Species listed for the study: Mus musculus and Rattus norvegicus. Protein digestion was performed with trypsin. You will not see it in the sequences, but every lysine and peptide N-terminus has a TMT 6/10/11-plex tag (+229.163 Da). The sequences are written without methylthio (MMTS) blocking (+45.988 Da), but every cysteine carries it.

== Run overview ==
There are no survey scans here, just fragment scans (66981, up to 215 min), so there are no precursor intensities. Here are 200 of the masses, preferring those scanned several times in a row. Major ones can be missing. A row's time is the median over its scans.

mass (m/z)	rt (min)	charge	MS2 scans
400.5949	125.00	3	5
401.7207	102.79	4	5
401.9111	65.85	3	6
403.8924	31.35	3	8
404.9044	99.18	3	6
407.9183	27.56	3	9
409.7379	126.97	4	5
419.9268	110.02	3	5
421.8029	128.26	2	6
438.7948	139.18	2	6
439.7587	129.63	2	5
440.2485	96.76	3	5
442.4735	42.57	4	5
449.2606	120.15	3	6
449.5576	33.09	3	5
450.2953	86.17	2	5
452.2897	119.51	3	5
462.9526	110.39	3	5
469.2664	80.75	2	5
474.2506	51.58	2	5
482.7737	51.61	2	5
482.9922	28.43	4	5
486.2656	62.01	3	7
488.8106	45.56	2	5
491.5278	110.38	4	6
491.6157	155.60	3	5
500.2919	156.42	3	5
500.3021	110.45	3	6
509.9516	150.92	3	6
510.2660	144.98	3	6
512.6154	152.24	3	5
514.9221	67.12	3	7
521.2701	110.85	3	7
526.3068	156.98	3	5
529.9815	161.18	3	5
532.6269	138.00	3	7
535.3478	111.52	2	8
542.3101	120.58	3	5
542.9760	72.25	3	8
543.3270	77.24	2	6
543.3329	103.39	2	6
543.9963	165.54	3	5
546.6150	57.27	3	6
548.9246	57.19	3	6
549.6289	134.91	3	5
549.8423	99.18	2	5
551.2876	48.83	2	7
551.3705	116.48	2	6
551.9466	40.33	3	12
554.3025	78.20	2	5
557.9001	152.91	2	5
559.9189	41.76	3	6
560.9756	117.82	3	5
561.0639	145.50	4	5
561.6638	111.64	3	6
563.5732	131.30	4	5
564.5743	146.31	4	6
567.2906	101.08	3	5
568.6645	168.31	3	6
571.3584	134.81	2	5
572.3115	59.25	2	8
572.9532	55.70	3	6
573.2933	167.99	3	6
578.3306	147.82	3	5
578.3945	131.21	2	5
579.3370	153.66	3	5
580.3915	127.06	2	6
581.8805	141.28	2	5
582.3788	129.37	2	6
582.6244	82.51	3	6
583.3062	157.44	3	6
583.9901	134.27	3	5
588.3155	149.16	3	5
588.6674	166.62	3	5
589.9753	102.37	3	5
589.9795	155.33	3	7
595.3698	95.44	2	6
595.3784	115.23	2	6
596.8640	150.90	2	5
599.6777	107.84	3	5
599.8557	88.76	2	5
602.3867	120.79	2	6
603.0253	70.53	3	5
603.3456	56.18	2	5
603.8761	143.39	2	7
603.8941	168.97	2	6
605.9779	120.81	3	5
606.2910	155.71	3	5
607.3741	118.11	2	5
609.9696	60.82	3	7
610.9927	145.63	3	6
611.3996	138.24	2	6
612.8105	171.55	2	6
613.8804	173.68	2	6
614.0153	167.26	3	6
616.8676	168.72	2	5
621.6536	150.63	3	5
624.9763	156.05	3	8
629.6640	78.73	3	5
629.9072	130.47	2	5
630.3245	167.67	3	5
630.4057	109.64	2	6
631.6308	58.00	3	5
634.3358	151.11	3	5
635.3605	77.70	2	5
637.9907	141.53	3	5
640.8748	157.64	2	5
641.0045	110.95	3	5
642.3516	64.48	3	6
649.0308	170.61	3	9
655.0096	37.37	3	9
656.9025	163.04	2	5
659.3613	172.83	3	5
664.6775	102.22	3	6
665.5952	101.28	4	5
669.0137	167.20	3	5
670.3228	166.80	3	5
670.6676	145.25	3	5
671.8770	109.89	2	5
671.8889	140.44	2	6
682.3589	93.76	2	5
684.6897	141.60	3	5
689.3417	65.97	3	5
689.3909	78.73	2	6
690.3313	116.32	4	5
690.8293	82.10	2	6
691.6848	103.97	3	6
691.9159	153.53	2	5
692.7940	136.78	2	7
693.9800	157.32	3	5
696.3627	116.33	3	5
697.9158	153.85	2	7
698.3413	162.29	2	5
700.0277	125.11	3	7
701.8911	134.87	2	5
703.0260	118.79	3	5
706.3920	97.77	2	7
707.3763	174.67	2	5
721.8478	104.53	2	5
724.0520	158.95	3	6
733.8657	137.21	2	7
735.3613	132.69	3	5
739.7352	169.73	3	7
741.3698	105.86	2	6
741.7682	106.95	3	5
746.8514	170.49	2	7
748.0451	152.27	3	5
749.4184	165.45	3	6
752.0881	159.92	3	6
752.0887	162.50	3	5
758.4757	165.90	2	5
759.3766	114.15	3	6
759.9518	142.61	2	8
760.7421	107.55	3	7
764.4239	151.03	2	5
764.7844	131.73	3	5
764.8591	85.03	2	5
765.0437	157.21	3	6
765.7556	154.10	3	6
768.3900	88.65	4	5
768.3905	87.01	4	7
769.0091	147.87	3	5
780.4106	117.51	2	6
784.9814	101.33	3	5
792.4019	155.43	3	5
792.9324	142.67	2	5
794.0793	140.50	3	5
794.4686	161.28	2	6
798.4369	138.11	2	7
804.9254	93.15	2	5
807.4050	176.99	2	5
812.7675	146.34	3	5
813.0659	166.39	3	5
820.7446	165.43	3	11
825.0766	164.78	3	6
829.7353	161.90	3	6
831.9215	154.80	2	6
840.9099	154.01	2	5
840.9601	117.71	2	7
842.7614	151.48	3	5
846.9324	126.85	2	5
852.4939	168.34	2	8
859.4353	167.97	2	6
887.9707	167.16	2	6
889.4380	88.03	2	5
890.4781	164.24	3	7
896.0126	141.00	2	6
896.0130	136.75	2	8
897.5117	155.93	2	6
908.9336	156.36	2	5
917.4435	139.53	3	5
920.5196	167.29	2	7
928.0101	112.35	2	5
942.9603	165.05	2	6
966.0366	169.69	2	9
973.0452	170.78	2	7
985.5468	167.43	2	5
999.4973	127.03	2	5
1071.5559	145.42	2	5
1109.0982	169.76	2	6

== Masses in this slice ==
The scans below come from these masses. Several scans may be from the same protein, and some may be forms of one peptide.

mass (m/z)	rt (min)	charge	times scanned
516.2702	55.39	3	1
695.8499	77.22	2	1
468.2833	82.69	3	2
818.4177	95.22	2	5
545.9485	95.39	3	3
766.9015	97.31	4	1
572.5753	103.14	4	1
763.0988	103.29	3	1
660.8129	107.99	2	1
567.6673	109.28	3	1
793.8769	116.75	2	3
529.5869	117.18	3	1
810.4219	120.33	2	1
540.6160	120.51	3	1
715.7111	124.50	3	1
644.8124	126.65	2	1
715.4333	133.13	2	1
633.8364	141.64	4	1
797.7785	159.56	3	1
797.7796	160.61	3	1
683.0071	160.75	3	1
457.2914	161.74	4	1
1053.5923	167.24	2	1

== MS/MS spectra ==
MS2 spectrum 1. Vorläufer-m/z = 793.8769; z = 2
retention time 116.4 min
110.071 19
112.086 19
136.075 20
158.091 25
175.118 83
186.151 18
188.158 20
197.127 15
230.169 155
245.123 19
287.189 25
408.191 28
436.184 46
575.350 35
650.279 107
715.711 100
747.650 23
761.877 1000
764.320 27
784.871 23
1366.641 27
Interpretation: GCVDNM(ox)TLTVSR
Probability correct: 99%
Protein: PDZ and LIM domain protein 1 (Pdlim1, P52944, Rattus norvegicus)
Fragment annotation: 112.086 = R-17 immonium; 158.091 = y1-17; 175.118 = y1; 230.169 = cleaved tag; 245.123 = y2-17; 287.189 = b1; 408.191 = a2; 436.184 = b2; 575.350 = y5; 650.279 = b4; 761.877 = parent-64(2+); 764.320 = b5; 784.871 = parent-18(2+)

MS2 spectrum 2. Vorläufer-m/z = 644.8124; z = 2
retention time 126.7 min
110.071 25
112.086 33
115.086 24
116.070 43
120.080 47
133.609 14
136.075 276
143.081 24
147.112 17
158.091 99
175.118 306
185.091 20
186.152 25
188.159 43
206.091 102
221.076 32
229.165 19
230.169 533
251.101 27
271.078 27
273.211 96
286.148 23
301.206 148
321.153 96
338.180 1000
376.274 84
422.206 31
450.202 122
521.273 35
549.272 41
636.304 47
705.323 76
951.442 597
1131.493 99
Interpretation: ACVSSLDYR
Probability correct: 99%
Protein: Pleckstrin homology domain-containing family M member 1 (Plekhm1, Q5PQS0, Rattus norvegicus)
Fragment annotation: 112.086 = R-17 immonium; 136.075 = Y immonium; 158.091 = y1-17; 175.118 = y1; 230.169 = cleaved tag; 273.211 = a1; 301.206 = b1; 321.153 = y2-17; 338.180 = y2; 422.206 = a2; 450.202 = b2; 521.273 = a3; 549.272 = b3; 636.304 = b4; 705.323 = b5-18; 951.442 = b7

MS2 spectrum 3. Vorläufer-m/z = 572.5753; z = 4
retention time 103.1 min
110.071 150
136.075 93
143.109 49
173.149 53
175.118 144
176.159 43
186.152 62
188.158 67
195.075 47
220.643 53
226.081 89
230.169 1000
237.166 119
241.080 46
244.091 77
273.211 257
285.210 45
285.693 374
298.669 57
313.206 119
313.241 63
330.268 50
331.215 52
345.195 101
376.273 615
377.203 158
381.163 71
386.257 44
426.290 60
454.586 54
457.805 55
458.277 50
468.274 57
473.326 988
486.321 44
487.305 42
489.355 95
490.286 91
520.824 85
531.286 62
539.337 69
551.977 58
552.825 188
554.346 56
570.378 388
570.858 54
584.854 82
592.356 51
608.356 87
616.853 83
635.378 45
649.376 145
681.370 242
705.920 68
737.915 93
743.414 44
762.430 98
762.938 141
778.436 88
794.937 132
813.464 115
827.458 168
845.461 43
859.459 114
Interpretation: M(ox)LQEKQELNEPPK
Probability correct: 99%
Protein: PDZ and LIM domain protein 1 (Pdlim1, P52944, Rattus norvegicus)
Fragment annotation: 226.081 = internal-NE-18; 230.169 = cleaved tag; 237.166 = y2(2+); 244.091 = internal-NE; 285.693 = y3(2+); 376.273 = y1; 377.203 = b1; 426.290 = b2-64; 473.326 = y2; 486.321 = internal-KQ; 487.305 = internal-EK; 490.286 = b2; 552.825 = b5(2+); 554.346 = b3-64; 570.378 = y3; 616.853 = b6(2+); 681.370 = b7(2+); 737.915 = b8(2+); 794.937 = b9(2+); 813.464 = y5; 859.459 = b10(2+)

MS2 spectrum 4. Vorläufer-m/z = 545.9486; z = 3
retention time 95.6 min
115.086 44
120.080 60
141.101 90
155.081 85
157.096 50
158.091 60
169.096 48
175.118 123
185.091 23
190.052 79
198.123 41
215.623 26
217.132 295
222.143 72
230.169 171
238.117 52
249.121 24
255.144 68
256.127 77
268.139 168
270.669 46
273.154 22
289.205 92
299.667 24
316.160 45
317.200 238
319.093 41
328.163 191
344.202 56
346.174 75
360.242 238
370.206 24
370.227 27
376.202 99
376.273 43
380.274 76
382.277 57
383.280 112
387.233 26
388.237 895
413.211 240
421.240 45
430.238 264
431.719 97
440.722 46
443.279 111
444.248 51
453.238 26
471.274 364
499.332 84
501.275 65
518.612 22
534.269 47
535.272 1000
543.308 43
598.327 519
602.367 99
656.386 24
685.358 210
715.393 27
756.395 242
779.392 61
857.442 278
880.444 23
Interpretation: SAM(ox)PFTASPAPGTR
Probability correct: 99%
Protein: PDZ and LIM domain protein 1 (Pdlim1, P52944, Rattus norvegicus)
Fragment annotation: 120.080 = F immonium; 141.101 = internal-PA-28; 155.081 = internal-PG; 157.096 = internal-SP-28; 158.091 = y1-17; 169.096 = internal-PA; 175.118 = y1; 185.091 = internal-SP; 215.623 = y4(2+); 230.169 = cleaved tag; 238.117 = internal-ASP-18; 249.121 = internal-FT; 256.127 = internal-ASP; 289.205 = a1; 299.667 = y6(2+); 316.160 = y3-17; 317.200 = b1; 328.163 = internal-PFT-18; 346.174 = internal-PFT; 360.242 = a2; 370.227 = b2-18; 388.237 = b2; 413.211 = y4-17; 430.238 = y4; 471.274 = b3-64; 501.275 = y5; 535.272 = b3; 598.327 = y6; 685.358 = y7; 715.393 = b5-64; 756.395 = y8; 779.392 = b5; 857.442 = y9; 880.444 = b6

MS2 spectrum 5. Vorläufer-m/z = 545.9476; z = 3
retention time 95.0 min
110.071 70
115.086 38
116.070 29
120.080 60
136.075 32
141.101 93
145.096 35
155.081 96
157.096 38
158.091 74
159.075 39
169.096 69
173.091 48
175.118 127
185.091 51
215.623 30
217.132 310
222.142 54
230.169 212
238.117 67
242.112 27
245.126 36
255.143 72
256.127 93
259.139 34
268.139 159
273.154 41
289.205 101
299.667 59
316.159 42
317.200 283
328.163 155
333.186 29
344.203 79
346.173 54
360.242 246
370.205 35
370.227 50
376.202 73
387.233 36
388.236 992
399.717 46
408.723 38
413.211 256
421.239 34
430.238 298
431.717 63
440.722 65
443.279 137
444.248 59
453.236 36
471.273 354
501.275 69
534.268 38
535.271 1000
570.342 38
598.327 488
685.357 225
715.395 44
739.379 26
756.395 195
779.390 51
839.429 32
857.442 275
Same precursor as scan 4. The peaks in common include scan 4's y4, y4(2+), y5, y6, y6(2+), y7, y8 and y9.
Interpretation: SAM(ox)PFTASPAPGTR
Probability correct: 99%
Protein: PDZ and LIM domain protein 1 (Pdlim1, P52944, Rattus norvegicus)
Fragment annotation: 120.080 = F immonium; 141.101 = internal-PA-28; 145.096 = internal-TA-28; 155.081 = internal-PG; 157.096 = internal-SP-28; 158.091 = y1-17; 159.075 = internal-AS; 169.096 = internal-PA; 173.091 = internal-TA; 175.118 = y1; 185.091 = internal-SP; 215.623 = y4(2+); 217.132 = internal-PF-28; 230.169 = cleaved tag; 238.117 = internal-ASP-18; 245.126 = internal-PF; 256.127 = internal-ASP; 259.139 = y2-17; 289.205 = a1; 299.667 = y6(2+); 316.159 = y3-17; 317.200 = b1; 328.163 = internal-PFT-18; 333.186 = y3; 346.173 = internal-PFT; 360.242 = a2; 370.227 = b2-18; 388.236 = b2; 413.211 = y4-17; 430.238 = y4; 471.273 = b3-64; 501.275 = y5; 535.271 = b3; 598.327 = y6; 685.357 = y7; 715.395 = b5-64; 756.395 = y8; 779.390 = b5; 839.429 = y9-18; 857.442 = y9

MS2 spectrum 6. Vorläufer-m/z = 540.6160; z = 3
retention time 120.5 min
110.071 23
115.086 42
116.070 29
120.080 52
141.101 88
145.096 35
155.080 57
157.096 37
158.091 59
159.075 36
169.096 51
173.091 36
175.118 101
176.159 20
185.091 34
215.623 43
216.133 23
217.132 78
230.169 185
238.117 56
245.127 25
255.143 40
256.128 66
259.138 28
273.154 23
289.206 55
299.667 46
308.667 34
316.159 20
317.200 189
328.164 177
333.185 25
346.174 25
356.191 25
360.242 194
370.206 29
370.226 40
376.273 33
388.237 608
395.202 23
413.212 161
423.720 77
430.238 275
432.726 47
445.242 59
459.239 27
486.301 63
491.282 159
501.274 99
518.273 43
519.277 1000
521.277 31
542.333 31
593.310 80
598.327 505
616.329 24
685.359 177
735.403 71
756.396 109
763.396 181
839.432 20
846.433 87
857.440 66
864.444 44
Compared with scan 5, this peptide measures about 15.99 Da lighter. Shared peaks include that scan's y4, y4(2+), y5, y6, y6(2+), y7, y8 and y9. Moved by the same mass: that scan's b3 to 519.277, b5 to 763.396.
Interpretation: SAMPFTASPAPGTR
Probability correct: 99%
Protein: PDZ and LIM domain protein 1 (Pdlim1, P52944, Rattus norvegicus)
Fragment annotation: 120.080 = F immonium; 141.101 = internal-PA-28; 145.096 = internal-TA-28; 155.080 = internal-PG; 157.096 = internal-SP-28; 158.091 = y1-17; 159.075 = internal-AS; 169.096 = internal-PA; 173.091 = internal-TA; 175.118 = y1; 185.091 = internal-SP; 215.623 = y4(2+); 217.132 = internal-PF-28; 230.169 = cleaved tag; 238.117 = internal-ASP-18; 245.127 = internal-PF; 256.128 = internal-ASP; 259.138 = y2-17; 289.206 = a1; 299.667 = y6(2+); 316.159 = y3-17; 317.200 = b1; 328.164 = internal-PFT-18; 333.185 = y3; 346.174 = internal-PFT; 360.242 = a2; 370.226 = b2-18; 388.237 = b2; 413.212 = y4-17; 430.238 = y4; 491.282 = a3; 501.274 = y5; 519.277 = b3; 598.327 = y6; 616.329 = b4; 685.359 = y7; 735.403 = a5; 756.396 = y8; 763.396 = b5; 839.432 = y9-18; 846.433 = b6-18; 857.440 = y9; 864.444 = b6

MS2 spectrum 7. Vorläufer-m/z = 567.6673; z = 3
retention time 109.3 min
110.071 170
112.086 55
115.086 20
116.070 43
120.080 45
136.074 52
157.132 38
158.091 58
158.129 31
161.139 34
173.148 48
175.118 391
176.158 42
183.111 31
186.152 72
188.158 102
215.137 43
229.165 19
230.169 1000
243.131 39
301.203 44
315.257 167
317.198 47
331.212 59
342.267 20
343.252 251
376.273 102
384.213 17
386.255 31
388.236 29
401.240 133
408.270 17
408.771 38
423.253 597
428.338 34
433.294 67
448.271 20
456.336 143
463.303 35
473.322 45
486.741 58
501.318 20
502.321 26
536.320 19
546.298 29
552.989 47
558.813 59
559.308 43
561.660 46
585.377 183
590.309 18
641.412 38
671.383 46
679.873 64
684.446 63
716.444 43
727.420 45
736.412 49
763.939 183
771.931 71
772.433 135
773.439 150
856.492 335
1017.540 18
Interpretation: IIEVGDTPKDR
Probability correct: 99%
Protein: Protein transport protein Sec61 subunit alpha isoform 1 (Sec61a1, P61621, Rattus norvegicus) (or a close relative)
Fragment annotation: 112.086 = R-17 immonium; 158.091 = y1-17; 175.118 = y1; 215.137 = internal-IE-28; 230.169 = cleaved tag; 243.131 = internal-IE; 315.257 = a1; 343.252 = b1; 423.253 = y5(2+); 428.338 = a2; 456.336 = b2; 558.813 = y8(2+); 561.660 = parent-18(3+); 585.377 = b3; 671.383 = internal-DTPK; 679.873 = y10(2+); 684.446 = b4; 727.420 = y4-17; 763.939 = b10(2+); 856.492 = b6; 1017.540 = y7

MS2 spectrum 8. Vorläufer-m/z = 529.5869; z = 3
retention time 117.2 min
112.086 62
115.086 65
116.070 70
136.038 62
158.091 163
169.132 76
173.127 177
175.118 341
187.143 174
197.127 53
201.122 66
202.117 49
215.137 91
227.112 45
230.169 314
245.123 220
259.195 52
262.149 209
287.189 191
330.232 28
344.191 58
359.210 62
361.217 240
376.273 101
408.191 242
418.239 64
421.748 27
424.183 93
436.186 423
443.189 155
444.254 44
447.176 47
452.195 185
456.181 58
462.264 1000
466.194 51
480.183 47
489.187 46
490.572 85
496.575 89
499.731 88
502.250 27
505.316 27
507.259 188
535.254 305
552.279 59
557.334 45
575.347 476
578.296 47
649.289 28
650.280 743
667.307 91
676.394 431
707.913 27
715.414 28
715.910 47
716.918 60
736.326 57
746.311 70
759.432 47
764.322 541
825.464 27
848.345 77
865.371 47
The same neutral mass as scan 1, at another charge. Recurring here: scan 1's b1, b2, b4, b5, y1 and y5.
Interpretation: GCVDNM(ox)TLTVSR
Probability correct: 99%
Protein: PDZ and LIM domain protein 1 (Pdlim1, P52944, Rattus norvegicus)
Fragment annotation: 112.086 = R-17 immonium; 158.091 = y1-17; 173.127 = internal-TV-28; 175.118 = y1; 187.143 = internal-TL-28; 197.127 = internal-TL-18; 201.122 = internal-TV; 215.137 = internal-TL; 230.169 = cleaved tag; 245.123 = y2-17; 259.195 = a1; 262.149 = y2; 287.189 = b1; 344.191 = y3-17; 361.217 = y3; 408.191 = a2; 436.186 = b2; 444.254 = y4-18; 462.264 = y4; 507.259 = a3; 535.254 = b3; 557.334 = y5-18; 575.347 = y5; 650.280 = b4; 676.394 = y6; 736.326 = a5; 746.311 = b5-18; 759.432 = y7-64; 764.322 = b5

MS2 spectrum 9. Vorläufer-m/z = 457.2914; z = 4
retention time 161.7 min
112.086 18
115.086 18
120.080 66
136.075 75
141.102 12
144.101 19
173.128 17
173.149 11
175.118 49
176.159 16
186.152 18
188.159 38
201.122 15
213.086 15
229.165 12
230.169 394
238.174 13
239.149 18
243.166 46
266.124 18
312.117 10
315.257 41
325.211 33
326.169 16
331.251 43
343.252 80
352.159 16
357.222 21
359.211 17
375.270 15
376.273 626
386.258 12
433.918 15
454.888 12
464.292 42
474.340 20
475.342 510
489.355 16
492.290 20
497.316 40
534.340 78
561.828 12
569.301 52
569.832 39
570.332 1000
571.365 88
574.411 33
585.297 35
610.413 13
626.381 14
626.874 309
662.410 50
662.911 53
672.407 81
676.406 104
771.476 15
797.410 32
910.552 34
Interpretation: LLDTVRPDIVVK
Probability correct: 99%
Protein: F-box only protein 6 (Fbxo6, Q923V4, Rattus norvegicus)
Fragment annotation: 112.086 = R-17 immonium; 173.128 = internal-TV-28; 201.122 = internal-TV; 213.086 = internal-PD; 230.169 = cleaved tag; 238.174 = y2(2+); 315.257 = a1; 326.169 = internal-PDI; 343.252 = b1; 357.222 = internal-TVR; 376.273 = y1; 464.292 = b6(2+); 475.342 = y2; 570.332 = b8(2+); 571.365 = b3; 574.411 = y3; 626.874 = b9(2+); 672.407 = b4; 676.406 = b10(2+); 771.476 = b5; 910.552 = b6-17

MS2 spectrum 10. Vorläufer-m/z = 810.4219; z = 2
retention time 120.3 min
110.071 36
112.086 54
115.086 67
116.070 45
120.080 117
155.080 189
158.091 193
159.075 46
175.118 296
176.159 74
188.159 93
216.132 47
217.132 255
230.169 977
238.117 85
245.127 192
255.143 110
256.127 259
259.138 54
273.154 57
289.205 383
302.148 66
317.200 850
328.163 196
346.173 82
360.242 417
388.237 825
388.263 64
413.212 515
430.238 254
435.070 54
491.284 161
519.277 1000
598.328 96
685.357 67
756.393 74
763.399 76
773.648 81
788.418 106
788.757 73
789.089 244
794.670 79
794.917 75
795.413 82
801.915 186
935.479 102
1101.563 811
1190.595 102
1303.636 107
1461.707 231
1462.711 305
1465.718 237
Same neutral mass as scan 6, in a different charge state and at about the same time. Shared peaks include that scan's b2, b3, b5, y1, y4, y6, y7 and y8.
Interpretation: SAMPFTASPAPGTR
Probability correct: 99%
Protein: PDZ and LIM domain protein 1 (Pdlim1, P52944, Rattus norvegicus)
Fragment annotation: 112.086 = R-17 immonium; 120.080 = F immonium; 155.080 = internal-PG; 158.091 = y1-17; 159.075 = internal-AS; 175.118 = y1; 217.132 = internal-PF-28; 230.169 = cleaved tag; 238.117 = internal-ASP-18; 245.127 = internal-PF; 256.127 = internal-ASP; 259.138 = y2-17; 289.205 = a1; 317.200 = b1; 328.163 = internal-PFT-18; 346.173 = internal-PFT; 360.242 = a2; 388.237 = b2; 413.212 = y4-17; 430.238 = y4; 491.284 = a3; 519.277 = b3; 598.328 = y6; 685.357 = y7; 756.393 = y8; 763.399 = b5; 935.479 = b7; 1101.563 = y11; 1190.595 = b10; 1303.636 = y13

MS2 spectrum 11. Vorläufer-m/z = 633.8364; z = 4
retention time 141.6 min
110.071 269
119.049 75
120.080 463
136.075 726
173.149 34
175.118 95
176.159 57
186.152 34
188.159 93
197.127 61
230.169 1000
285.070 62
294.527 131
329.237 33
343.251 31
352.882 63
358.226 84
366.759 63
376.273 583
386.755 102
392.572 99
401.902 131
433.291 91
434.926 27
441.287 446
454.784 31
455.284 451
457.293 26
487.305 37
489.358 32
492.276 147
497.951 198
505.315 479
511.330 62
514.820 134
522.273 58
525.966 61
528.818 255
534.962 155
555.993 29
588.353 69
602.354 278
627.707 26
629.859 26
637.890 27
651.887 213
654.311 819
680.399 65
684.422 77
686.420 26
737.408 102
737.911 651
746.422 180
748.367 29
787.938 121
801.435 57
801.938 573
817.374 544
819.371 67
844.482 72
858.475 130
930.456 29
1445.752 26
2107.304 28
Interpretation: QKGHFFVGDQIYCEK
Probability correct: 99%
Protein: PDZ and LIM domain protein 1 (Pdlim1, P52944, Rattus norvegicus)
Fragment annotation: 110.071 = H immonium; 120.080 = F immonium; 136.075 = Y immonium; 230.169 = cleaved tag; 352.882 = b5(3+); 358.226 = b1; 376.273 = y1; 386.755 = b3(2+); 401.902 = b6(3+); 434.926 = b7(3+); 455.284 = b4(2+); 487.305 = y2-18; 492.276 = b9(3+); 505.315 = y2; 528.818 = b5(2+); 534.962 = b10(3+); 602.354 = b6(2+); 651.887 = b7(2+); 654.311 = y3; 680.399 = b8(2+); 737.911 = b9(2+); 801.938 = b10(2+); 817.374 = y4; 858.475 = b11(2+); 930.456 = y5

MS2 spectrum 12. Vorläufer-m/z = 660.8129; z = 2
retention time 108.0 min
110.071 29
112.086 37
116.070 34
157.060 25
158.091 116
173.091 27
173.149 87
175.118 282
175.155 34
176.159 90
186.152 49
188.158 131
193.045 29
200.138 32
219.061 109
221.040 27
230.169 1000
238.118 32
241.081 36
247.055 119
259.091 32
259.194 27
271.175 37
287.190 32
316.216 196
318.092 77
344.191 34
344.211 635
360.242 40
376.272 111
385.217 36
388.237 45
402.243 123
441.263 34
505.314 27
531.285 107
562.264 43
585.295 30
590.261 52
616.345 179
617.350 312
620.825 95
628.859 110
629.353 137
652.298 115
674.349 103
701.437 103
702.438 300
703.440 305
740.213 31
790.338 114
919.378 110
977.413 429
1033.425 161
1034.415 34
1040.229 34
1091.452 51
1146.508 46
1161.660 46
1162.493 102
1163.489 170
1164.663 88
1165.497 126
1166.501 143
Interpretation: NPCAEENLR
Probability correct: 99%
Protein: F-box only protein 6 (Fbxo6, Q923V4, Rattus norvegicus)
Fragment annotation: 112.086 = R-17 immonium; 158.091 = y1-17; 175.118 = y1; 230.169 = cleaved tag; 271.175 = y2-17; 316.216 = a1; 318.092 = internal-PCA; 344.211 = b1; 385.217 = y3-17; 402.243 = y3; 441.263 = b2; 531.285 = y4; 562.264 = a3; 590.261 = b3; 652.298 = parent-17(2+); 790.338 = b5; 919.378 = b6; 977.413 = y8; 1033.425 = b7; 1146.508 = b8

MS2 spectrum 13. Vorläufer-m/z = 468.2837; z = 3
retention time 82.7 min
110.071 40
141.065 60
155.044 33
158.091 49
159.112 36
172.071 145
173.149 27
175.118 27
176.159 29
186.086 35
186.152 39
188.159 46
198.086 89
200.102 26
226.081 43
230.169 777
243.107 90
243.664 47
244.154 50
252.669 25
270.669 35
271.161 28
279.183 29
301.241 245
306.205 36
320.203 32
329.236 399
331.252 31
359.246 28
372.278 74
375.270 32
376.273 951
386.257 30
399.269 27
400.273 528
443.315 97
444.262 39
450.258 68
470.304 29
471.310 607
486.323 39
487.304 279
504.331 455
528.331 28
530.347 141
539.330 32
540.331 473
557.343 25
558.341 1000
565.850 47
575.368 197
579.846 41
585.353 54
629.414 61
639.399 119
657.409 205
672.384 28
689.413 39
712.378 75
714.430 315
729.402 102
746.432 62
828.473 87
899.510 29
Interpretation: VAASVGNAQK
Probability correct: 99%
Protein: PDZ and LIM domain protein 1 (Pdlim1, P52944, Rattus norvegicus)
Fragment annotation: 158.091 = internal-NA-28; 172.071 = internal-GN; 186.086 = internal-NA; 200.102 = internal-AQ; 230.169 = cleaved tag; 243.107 = internal-GNA; 244.154 = y2-17(2+); 252.669 = y2(2+); 301.241 = a1; 329.236 = b1; 359.246 = y1-17; 372.278 = a2; 376.273 = y1; 400.273 = b2; 443.315 = a3; 471.310 = b3; 486.323 = y2-18; 487.304 = y2-17; 504.331 = y2; 530.347 = a4; 540.331 = b4-18; 558.341 = b4; 575.368 = y3; 629.414 = a5; 639.399 = b5-18; 657.409 = b5; 672.384 = y4-17; 689.413 = y4; 714.430 = b6; 729.402 = y5-17; 746.432 = y5; 828.473 = b7; 899.510 = b8

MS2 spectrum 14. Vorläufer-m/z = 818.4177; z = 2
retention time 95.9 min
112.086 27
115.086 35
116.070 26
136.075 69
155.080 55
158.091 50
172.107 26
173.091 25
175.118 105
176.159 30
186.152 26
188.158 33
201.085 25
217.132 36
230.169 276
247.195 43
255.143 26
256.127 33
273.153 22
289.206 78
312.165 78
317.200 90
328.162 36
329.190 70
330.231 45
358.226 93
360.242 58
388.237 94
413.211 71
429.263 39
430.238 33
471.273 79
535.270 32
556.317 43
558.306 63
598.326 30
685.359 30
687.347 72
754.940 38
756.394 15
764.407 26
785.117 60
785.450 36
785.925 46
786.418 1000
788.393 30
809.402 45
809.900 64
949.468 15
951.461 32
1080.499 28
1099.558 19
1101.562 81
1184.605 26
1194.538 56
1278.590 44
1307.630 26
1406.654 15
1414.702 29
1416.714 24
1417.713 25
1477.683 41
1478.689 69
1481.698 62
The same neutral mass as scan 5, in a different charge state. The peaks in common include scan 5's b1, b2, b3, y1, y4, y6, y7 and y8.
Interpretation: SAM(ox)PFTASPAPGTR
Probability correct: 99%
Protein: PDZ and LIM domain protein 1 (Pdlim1, P52944, Rattus norvegicus)
Fragment annotation: 112.086 = R-17 immonium; 158.091 = y1-17; 175.118 = y1; 230.169 = cleaved tag; 256.127 = internal-ASP; 289.206 = a1; 317.200 = b1; 360.242 = a2; 388.237 = b2; 413.211 = y4-17; 430.238 = y4; 471.273 = b3-64; 535.270 = b3; 598.326 = y6; 685.359 = y7; 756.394 = y8; 786.418 = parent-64(2+); 809.900 = parent-17(2+); 1101.562 = y11; 1184.605 = y12-64

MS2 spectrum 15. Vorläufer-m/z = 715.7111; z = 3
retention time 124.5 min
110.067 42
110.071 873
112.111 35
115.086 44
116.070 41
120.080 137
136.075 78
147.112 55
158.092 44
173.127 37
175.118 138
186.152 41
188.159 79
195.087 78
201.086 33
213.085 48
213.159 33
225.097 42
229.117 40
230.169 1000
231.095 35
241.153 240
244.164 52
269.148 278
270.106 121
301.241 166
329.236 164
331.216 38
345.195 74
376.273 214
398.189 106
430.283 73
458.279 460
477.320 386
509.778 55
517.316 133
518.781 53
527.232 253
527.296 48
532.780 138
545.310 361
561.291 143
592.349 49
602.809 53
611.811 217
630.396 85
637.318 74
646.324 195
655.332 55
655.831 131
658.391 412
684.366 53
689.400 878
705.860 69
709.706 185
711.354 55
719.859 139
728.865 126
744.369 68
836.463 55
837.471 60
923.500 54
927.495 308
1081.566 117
Interpretation: VESLPGDHGTSFPDTK
Probability correct: 99%
Protein: F-box only protein 6 (Fbxo6, Q923V4, Rattus norvegicus)
Fragment annotation: 110.071 = H immonium; 120.080 = F immonium; 195.087 = internal-HG; 213.085 = internal-PD; 230.169 = cleaved tag; 270.106 = internal-PGD; 301.241 = a1; 329.236 = b1; 376.273 = y1; 430.283 = a2; 458.279 = b2; 477.320 = y2; 517.316 = a3; 527.296 = b3-18; 532.780 = b8(2+); 545.310 = b3; 561.291 = b9(2+); 592.349 = y3; 602.809 = b10-18(2+); 611.811 = b10(2+); 630.396 = a4; 646.324 = b11-18(2+); 655.332 = b11(2+); 658.391 = b4; 689.400 = y4; 709.706 = parent-18(3+); 719.859 = b12-18(2+); 728.865 = b12(2+); 744.369 = y12(2+); 836.463 = y5; 837.471 = y5 iso1; 923.500 = y6; 927.495 = b7; 1081.566 = y8

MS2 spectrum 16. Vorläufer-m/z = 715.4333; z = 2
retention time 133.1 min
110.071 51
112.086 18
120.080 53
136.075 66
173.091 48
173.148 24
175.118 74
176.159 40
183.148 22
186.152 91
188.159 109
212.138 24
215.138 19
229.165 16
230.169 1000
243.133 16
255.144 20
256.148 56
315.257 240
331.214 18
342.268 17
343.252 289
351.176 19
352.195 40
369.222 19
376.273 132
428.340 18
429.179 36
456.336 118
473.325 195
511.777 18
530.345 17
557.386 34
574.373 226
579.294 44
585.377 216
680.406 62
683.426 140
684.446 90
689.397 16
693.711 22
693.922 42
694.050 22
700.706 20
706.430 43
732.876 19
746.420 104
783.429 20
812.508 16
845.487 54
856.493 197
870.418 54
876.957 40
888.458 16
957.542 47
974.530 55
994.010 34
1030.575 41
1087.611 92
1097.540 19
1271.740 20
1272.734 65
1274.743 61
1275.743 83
Compared with scan 7, the neutral mass is about 271.13 Da lighter. Recurring here: that scan's b1, b2, b3, b4 and b6. Shifted by that mass: scan 7's y7 to 746.420 (y5 here).
Interpretation: IIEVGDTPK
Probability correct: 99%
Protein: Protein transport protein Sec61 subunit alpha isoform 1 (Sec61a1, P61621, Rattus norvegicus) (or a close relative)
Fragment annotation: 215.138 = internal-IE-28; 230.169 = cleaved tag; 243.133 = internal-IE; 315.257 = a1; 343.252 = b1; 376.273 = y1; 428.340 = a2; 456.336 = b2; 473.325 = y2; 557.386 = a3; 574.373 = y3; 585.377 = b3; 684.446 = b4; 689.397 = y4; 706.430 = parent-18(2+); 746.420 = y5; 845.487 = y6; 856.493 = b6; 957.542 = b7; 974.530 = y7; 1087.611 = y8

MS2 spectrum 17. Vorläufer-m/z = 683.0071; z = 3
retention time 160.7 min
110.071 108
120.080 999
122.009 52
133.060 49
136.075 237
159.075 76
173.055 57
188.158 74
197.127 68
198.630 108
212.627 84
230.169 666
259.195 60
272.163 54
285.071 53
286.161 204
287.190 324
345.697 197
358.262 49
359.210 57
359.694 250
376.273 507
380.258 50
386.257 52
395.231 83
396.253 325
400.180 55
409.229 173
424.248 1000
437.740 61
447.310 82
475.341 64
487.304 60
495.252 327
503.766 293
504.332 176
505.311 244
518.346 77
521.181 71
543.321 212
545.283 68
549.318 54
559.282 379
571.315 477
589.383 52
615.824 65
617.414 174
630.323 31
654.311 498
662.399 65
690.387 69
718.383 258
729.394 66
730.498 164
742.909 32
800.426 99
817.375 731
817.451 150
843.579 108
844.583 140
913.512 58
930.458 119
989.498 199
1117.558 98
Relative to scan 11, this peptide measures about 485.32 Da lighter. Recurring here: scan 11's y1, y2, y3, y4 and y5. Shifted by that mass, divided by the ion's charge: that scan's b4(2+) to 212.627 (b2(2+) here), b5(2+) to 286.161 (b3(2+) here), b6(2+) to 359.694 (b4(2+) here), b7(2+) to 409.229 (b5(2+) here), b8(2+) to 437.740 (b6(2+) here).
Interpretation: GHFFVGDQIYCEK
Probability correct: 99%
Protein: PDZ and LIM domain protein 1 (Pdlim1, P52944, Rattus norvegicus)
Fragment annotation: 110.071 = H immonium; 120.080 = F immonium; 136.075 = Y immonium; 173.055 = internal-GD; 212.627 = b2(2+); 230.169 = cleaved tag; 259.195 = a1; 286.161 = b3(2+); 287.190 = b1; 358.262 = y1-18; 359.694 = b4(2+); 376.273 = y1; 396.253 = a2; 400.180 = internal-VGDQ; 409.229 = b5(2+); 424.248 = b2; 437.740 = b6(2+); 487.304 = y2-18; 495.252 = b7(2+); 505.311 = y2; 543.321 = a3; 559.282 = b8(2+); 571.315 = b3; 615.824 = b9(2+); 654.311 = y3; 690.387 = a4; 718.383 = b4; 817.375 = y4; 817.451 = b5; 930.458 = y5; 989.498 = b7; 1117.558 = b8

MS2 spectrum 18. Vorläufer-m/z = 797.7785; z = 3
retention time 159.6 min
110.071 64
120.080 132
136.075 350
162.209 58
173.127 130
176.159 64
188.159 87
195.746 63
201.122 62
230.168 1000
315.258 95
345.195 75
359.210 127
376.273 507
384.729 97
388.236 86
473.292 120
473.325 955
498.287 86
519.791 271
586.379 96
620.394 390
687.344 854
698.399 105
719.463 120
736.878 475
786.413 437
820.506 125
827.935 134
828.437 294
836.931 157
Interpretation: ERVTPPEGYDVVTVFPK
Probability correct: 99%
Protein: PDZ and LIM domain protein 1 (Pdlim1, P52944, Rattus norvegicus)
Fragment annotation: 120.080 = F immonium; 136.075 = Y immonium; 173.127 = internal-VT-28; 201.122 = internal-VT; 230.168 = cleaved tag; 359.210 = b1; 376.273 = y1; 473.325 = y2; 498.287 = b2-17; 519.791 = b7(2+); 586.379 = a3; 620.394 = y3; 687.344 = b10(2+); 698.399 = b4-17; 719.463 = y4; 736.878 = b11(2+); 786.413 = b12(2+); 820.506 = y5; 827.935 = b13-18(2+); 836.931 = b13(2+)

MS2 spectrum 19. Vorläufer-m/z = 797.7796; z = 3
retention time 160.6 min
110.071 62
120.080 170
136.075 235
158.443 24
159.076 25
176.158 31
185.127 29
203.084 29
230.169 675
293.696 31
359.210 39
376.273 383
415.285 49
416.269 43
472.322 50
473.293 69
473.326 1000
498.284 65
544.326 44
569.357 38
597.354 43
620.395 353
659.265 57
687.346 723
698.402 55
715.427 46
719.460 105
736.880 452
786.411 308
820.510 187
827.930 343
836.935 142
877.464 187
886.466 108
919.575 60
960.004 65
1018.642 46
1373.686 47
The same precursor as scan 18. Shared peaks include that scan's b11(2+), b12(2+), b13(2+), y1, y2, y3, y4 and y5.
Interpretation: ERVTPPEGYDVVTVFPK
Probability correct: 99%
Protein: PDZ and LIM domain protein 1 (Pdlim1, P52944, Rattus norvegicus)
Fragment annotation: 120.080 = F immonium; 136.075 = Y immonium; 230.169 = cleaved tag; 359.210 = b1; 376.273 = y1; 473.326 = y2; 498.284 = b2-17; 597.354 = b3-17; 620.395 = y3; 659.265 = internal-PPEGYD; 687.346 = b10(2+); 698.402 = b4-17; 715.427 = b4; 719.460 = y4; 736.880 = b11(2+); 786.411 = b12(2+); 820.510 = y5; 827.930 = b13-18(2+); 836.935 = b13(2+); 877.464 = b14-18(2+); 886.466 = b14(2+); 919.575 = y6; 960.004 = b15(2+); 1018.642 = y7; 1373.686 = b10

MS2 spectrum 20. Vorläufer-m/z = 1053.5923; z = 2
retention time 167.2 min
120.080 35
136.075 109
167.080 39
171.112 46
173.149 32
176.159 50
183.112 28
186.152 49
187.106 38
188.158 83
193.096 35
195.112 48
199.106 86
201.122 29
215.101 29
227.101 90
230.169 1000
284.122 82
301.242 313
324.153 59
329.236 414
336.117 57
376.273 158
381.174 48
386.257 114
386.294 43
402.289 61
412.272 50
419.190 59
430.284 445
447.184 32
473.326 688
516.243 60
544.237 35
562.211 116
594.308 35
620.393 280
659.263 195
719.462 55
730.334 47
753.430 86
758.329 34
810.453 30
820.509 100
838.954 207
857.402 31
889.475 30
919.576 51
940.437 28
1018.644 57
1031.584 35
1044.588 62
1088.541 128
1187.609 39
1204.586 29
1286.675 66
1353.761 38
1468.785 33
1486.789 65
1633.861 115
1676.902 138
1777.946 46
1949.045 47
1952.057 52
Against scan 18, the neutral mass is about 285.14 Da lighter. Shared peaks include that scan's y1, y2, y3, y4 and y5.
Interpretation: VTPPEGYDVVTVFPK
Probability correct: 99%
Protein: PDZ and LIM domain protein 1 (Pdlim1, P52944, Rattus norvegicus)
Fragment annotation: 120.080 = F immonium; 136.075 = Y immonium; 171.112 = internal-TP-28; 183.112 = internal-VT-18; 187.106 = internal-DV-28; 195.112 = internal-PP; 199.106 = internal-TP; 201.122 = internal-VT; 215.101 = internal-DV; 227.101 = internal-PE; 230.169 = cleaved tag; 284.122 = internal-PEG; 301.242 = a1; 324.153 = internal-PPE; 329.236 = b1; 336.117 = internal-GYD; 376.273 = y1; 381.174 = internal-PPEG; 402.289 = a2; 412.272 = b2-18; 430.284 = b2; 447.184 = internal-PEGY; 473.326 = y2; 544.237 = internal-PPEGY; 562.211 = internal-PEGYD; 620.393 = y3; 659.263 = internal-PPEGYD; 719.462 = y4; 753.430 = b5; 810.453 = b6; 820.509 = y5; 838.954 = y13(2+); 889.475 = y14(2+); 919.576 = y6; 1018.644 = y7; 1044.588 = parent-18(2+); 1088.541 = b8; 1187.609 = b9; 1286.675 = b10; 1353.761 = y10; 1468.785 = b12-18; 1486.789 = b12; 1633.861 = b13; 1676.902 = y13; 1777.946 = y14

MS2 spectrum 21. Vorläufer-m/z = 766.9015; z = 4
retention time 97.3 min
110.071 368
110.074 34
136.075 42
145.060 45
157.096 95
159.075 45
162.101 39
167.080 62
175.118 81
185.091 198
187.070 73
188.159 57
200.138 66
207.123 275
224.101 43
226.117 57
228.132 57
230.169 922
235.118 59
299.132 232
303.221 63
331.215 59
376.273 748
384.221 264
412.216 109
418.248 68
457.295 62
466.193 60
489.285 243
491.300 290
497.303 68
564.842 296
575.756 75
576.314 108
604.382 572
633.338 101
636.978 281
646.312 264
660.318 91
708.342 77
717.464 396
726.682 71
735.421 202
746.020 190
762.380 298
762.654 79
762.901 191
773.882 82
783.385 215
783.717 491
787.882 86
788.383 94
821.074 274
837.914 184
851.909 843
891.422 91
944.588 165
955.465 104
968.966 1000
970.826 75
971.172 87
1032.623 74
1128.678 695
Interpretation: TSASGEEANSRPSAQPHPSGGLIIDK
Probability correct: 99%
Protein: PDZ and LIM domain protein 1 (Pdlim1, P52944, Rattus norvegicus)
Fragment annotation: 110.071 = H immonium; 145.060 = internal-SG; 157.096 = internal-PS-28; 159.075 = internal-SA; 167.080 = internal-PS-18; 185.091 = internal-PS; 187.070 = internal-GE; 207.123 = internal-PH-28; 226.117 = internal-QP; 228.132 = internal-GGL; 230.169 = cleaved tag; 235.118 = internal-PH; 299.132 = internal-PSGG; 303.221 = a1; 331.215 = b1; 376.273 = y1; 412.216 = internal-PSGGL; 418.248 = b2; 489.285 = b3; 491.300 = y2; 564.842 = y9(2+); 576.314 = b4; 604.382 = y3; 633.338 = b5; 646.312 = b17(3+); 660.318 = b11(2+); 717.464 = y4; 726.682 = b20(3+); 762.380 = b6; 762.654 = parent-17(4+); 762.901 = parent-17(4+) iso1; 783.385 = b22(3+); 783.717 = b22(3+) iso1; 787.882 = b14(2+); 788.383 = b14(2+) iso1; 821.074 = b23(3+); 851.909 = b15(2+); 891.422 = b7; 944.588 = y7; 968.966 = b17(2+); 1128.678 = y9

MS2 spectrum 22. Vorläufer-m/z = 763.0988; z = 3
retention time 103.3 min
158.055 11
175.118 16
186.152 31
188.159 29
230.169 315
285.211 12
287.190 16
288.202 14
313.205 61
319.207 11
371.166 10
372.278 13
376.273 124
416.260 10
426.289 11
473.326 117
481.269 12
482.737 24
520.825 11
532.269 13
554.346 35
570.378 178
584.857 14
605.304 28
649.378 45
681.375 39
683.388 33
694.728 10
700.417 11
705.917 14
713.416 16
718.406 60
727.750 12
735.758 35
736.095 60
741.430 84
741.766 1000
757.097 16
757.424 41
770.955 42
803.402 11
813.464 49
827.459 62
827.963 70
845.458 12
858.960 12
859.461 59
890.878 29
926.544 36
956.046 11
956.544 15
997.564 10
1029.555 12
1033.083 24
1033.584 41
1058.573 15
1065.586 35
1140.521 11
Same neutral mass as scan 3, at another charge and at about the same time. The peaks in common include scan 3's b7(2+), b10(2+), y1, y2, y3 and y5.
Interpretation: M(ox)LQEKQELNEPPK
Probability correct: 99%
Protein: PDZ and LIM domain protein 1 (Pdlim1, P52944, Rattus norvegicus)
Fragment annotation: 230.169 = cleaved tag; 376.273 = y1; 426.289 = b2-64; 473.326 = y2; 554.346 = b3-64; 570.378 = y3; 681.375 = b7(2+); 683.388 = b4-64; 741.766 = parent-64(3+); 757.097 = parent-18(3+); 757.424 = parent-17(3+); 770.955 = y9(2+); 813.464 = y5; 859.461 = b10(2+); 926.544 = y6; 956.046 = y12(2+); 956.544 = y12(2+) iso1

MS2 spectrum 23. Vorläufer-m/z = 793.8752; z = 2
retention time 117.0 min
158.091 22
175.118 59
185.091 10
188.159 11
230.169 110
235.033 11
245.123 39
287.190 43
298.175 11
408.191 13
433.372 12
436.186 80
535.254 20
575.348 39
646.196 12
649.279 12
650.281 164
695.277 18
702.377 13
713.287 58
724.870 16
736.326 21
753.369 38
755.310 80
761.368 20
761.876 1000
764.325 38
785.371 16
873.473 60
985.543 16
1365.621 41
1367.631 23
Same neutral mass as scan 8, at another charge and at about the same time. Shared peaks include scan 8's b1, b2, b3, b4, b5, y1 and y5.
Interpretation: GCVDNM(ox)TLTVSR
Probability correct: 99%
Protein: PDZ and LIM domain protein 1 (Pdlim1, P52944, Rattus norvegicus)
Fragment annotation: 158.091 = y1-17; 175.118 = y1; 230.169 = cleaved tag; 245.123 = y2-17; 287.190 = b1; 408.191 = a2; 436.186 = b2; 535.254 = b3; 575.348 = y5; 650.281 = b4; 736.326 = a5; 761.876 = parent-64(2+); 764.325 = b5; 873.473 = y8-64

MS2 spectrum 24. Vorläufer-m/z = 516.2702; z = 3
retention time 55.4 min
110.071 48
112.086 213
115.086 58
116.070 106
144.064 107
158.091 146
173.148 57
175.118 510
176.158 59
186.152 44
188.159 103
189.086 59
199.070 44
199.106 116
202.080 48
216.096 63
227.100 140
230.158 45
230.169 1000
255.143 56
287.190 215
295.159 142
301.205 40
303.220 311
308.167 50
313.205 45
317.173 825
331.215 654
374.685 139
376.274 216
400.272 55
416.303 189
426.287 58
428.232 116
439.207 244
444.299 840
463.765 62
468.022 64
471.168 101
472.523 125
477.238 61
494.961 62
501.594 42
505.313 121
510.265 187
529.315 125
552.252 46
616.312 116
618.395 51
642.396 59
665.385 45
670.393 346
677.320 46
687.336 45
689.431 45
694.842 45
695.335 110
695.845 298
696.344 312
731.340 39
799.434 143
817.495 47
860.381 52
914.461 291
Interpretation: TLPEEDTSNRR
Probability correct: 99%
Protein: F-box only protein 6 (Fbxo6, Q923V4, Rattus norvegicus)
Fragment annotation: 112.086 = R-17 immonium; 158.091 = y1-17; 175.118 = y1; 189.086 = internal-TS; 199.106 = internal-PE-28; 202.080 = internal-SN; 227.100 = internal-PE; 230.169 = cleaved tag; 303.220 = a1; 308.167 = y5-18(2+); 313.205 = y2-18; 317.173 = y5(2+); 331.215 = b1; 374.685 = y6(2+); 416.303 = a2; 426.287 = b2-18; 428.232 = y3-17; 439.207 = y7(2+); 444.299 = b2; 471.168 = internal-PEED; 510.265 = parent-18(3+); 552.252 = y9(2+); 616.312 = y5-17; 642.396 = a4; 670.393 = b4; 731.340 = y6-17; 799.434 = b5; 860.381 = y7-17; 914.461 = b6

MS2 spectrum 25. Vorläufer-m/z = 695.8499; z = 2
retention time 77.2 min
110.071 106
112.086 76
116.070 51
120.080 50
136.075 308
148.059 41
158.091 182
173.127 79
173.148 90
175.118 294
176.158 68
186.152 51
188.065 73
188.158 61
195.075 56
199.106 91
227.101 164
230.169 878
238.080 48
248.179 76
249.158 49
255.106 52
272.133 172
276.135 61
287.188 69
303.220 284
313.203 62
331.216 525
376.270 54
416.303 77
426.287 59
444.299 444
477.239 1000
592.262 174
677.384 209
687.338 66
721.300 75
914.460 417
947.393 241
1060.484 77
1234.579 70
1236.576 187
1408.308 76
Against scan 24, the neutral mass is about 156.10 Da lighter. The peaks in common include scan 24's b1, b2, b6 and y1.
Interpretation: TLPEEDTSNR
Probability correct: 99%
Protein: F-box only protein 6 (Fbxo6, Q923V4, Rattus norvegicus)
Fragment annotation: 112.086 = R-17 immonium; 158.091 = y1-17; 175.118 = y1; 199.106 = internal-PE-28; 227.101 = internal-PE; 230.169 = cleaved tag; 272.133 = y2-17; 303.220 = a1; 331.216 = b1; 416.303 = a2; 426.287 = b2-18; 444.299 = b2; 477.239 = y4; 592.262 = y5; 687.338 = parent-17(2+); 721.300 = y6; 914.460 = b6; 947.393 = y8; 1060.484 = y9

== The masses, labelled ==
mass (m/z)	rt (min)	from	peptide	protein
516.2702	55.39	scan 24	TLPEEDTSNRR	Fbxo6
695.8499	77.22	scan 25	TLPEEDTSNR	Fbxo6
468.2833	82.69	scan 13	VAASVGNAQK	Pdlim1
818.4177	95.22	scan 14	SAM(ox)PFTASPAPGTR	Pdlim1
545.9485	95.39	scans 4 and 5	SAM(ox)PFTASPAPGTR	Pdlim1
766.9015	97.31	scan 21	TSASGEEANSRPSAQPHPSGGLIIDK	Pdlim1
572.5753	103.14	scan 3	M(ox)LQEKQELNEPPK	Pdlim1
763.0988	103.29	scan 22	M(ox)LQEKQELNEPPK	Pdlim1
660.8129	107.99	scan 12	NPCAEENLR	Fbxo6
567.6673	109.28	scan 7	IIEVGDTPKDR	Sec61a1 (or a close relative)
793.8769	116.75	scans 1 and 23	GCVDNM(ox)TLTVSR	Pdlim1
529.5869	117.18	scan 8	GCVDNM(ox)TLTVSR	Pdlim1
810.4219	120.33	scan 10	SAMPFTASPAPGTR	Pdlim1
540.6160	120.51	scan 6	SAMPFTASPAPGTR	Pdlim1
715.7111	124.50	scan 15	VESLPGDHGTSFPDTK	Fbxo6
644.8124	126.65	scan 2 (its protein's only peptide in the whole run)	ACVSSLDYR	Plekhm1 (rests on one peptide)
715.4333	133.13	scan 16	IIEVGDTPK	Sec61a1 (or a close relative)
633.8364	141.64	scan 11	QKGHFFVGDQIYCEK	Pdlim1
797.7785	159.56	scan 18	ERVTPPEGYDVVTVFPK	Pdlim1
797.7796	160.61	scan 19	ERVTPPEGYDVVTVFPK	Pdlim1
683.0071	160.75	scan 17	GHFFVGDQIYCEK	Pdlim1
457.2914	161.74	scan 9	LLDTVRPDIVVK	Fbxo6
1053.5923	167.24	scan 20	VTPPEGYDVVTVFPK	Pdlim1

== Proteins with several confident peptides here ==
- Scans 1, 3, 4, 5, 6, 8, 10, 11, 13, 14, 17, 18, 19, 20, 21, 22 and 23: 9 peptides of PDZ and LIM domain protein 1 (Pdlim1, P52944, Rattus norvegicus). These scans cover residues 72-83, 123-136, 165-190, 197-209, 245-254, 293-307 and 311-327 of its 327 residues.
- Scans 7 and 16: 2 peptides of Protein transport protein Sec61 subunit alpha isoform 1 (Sec61a1, P61621, Rattus norvegicus). These scans cover residues 99-109 of its 476 residues. Each could also come from a close relative.
- Scans 9, 12, 15, 24 and 25: 5 peptides of F-box only protein 6 (Fbxo6, Q923V4, Rattus norvegicus). These scans cover residues 82-90, 104-119, 148-159 and 261-271 of its 284 residues.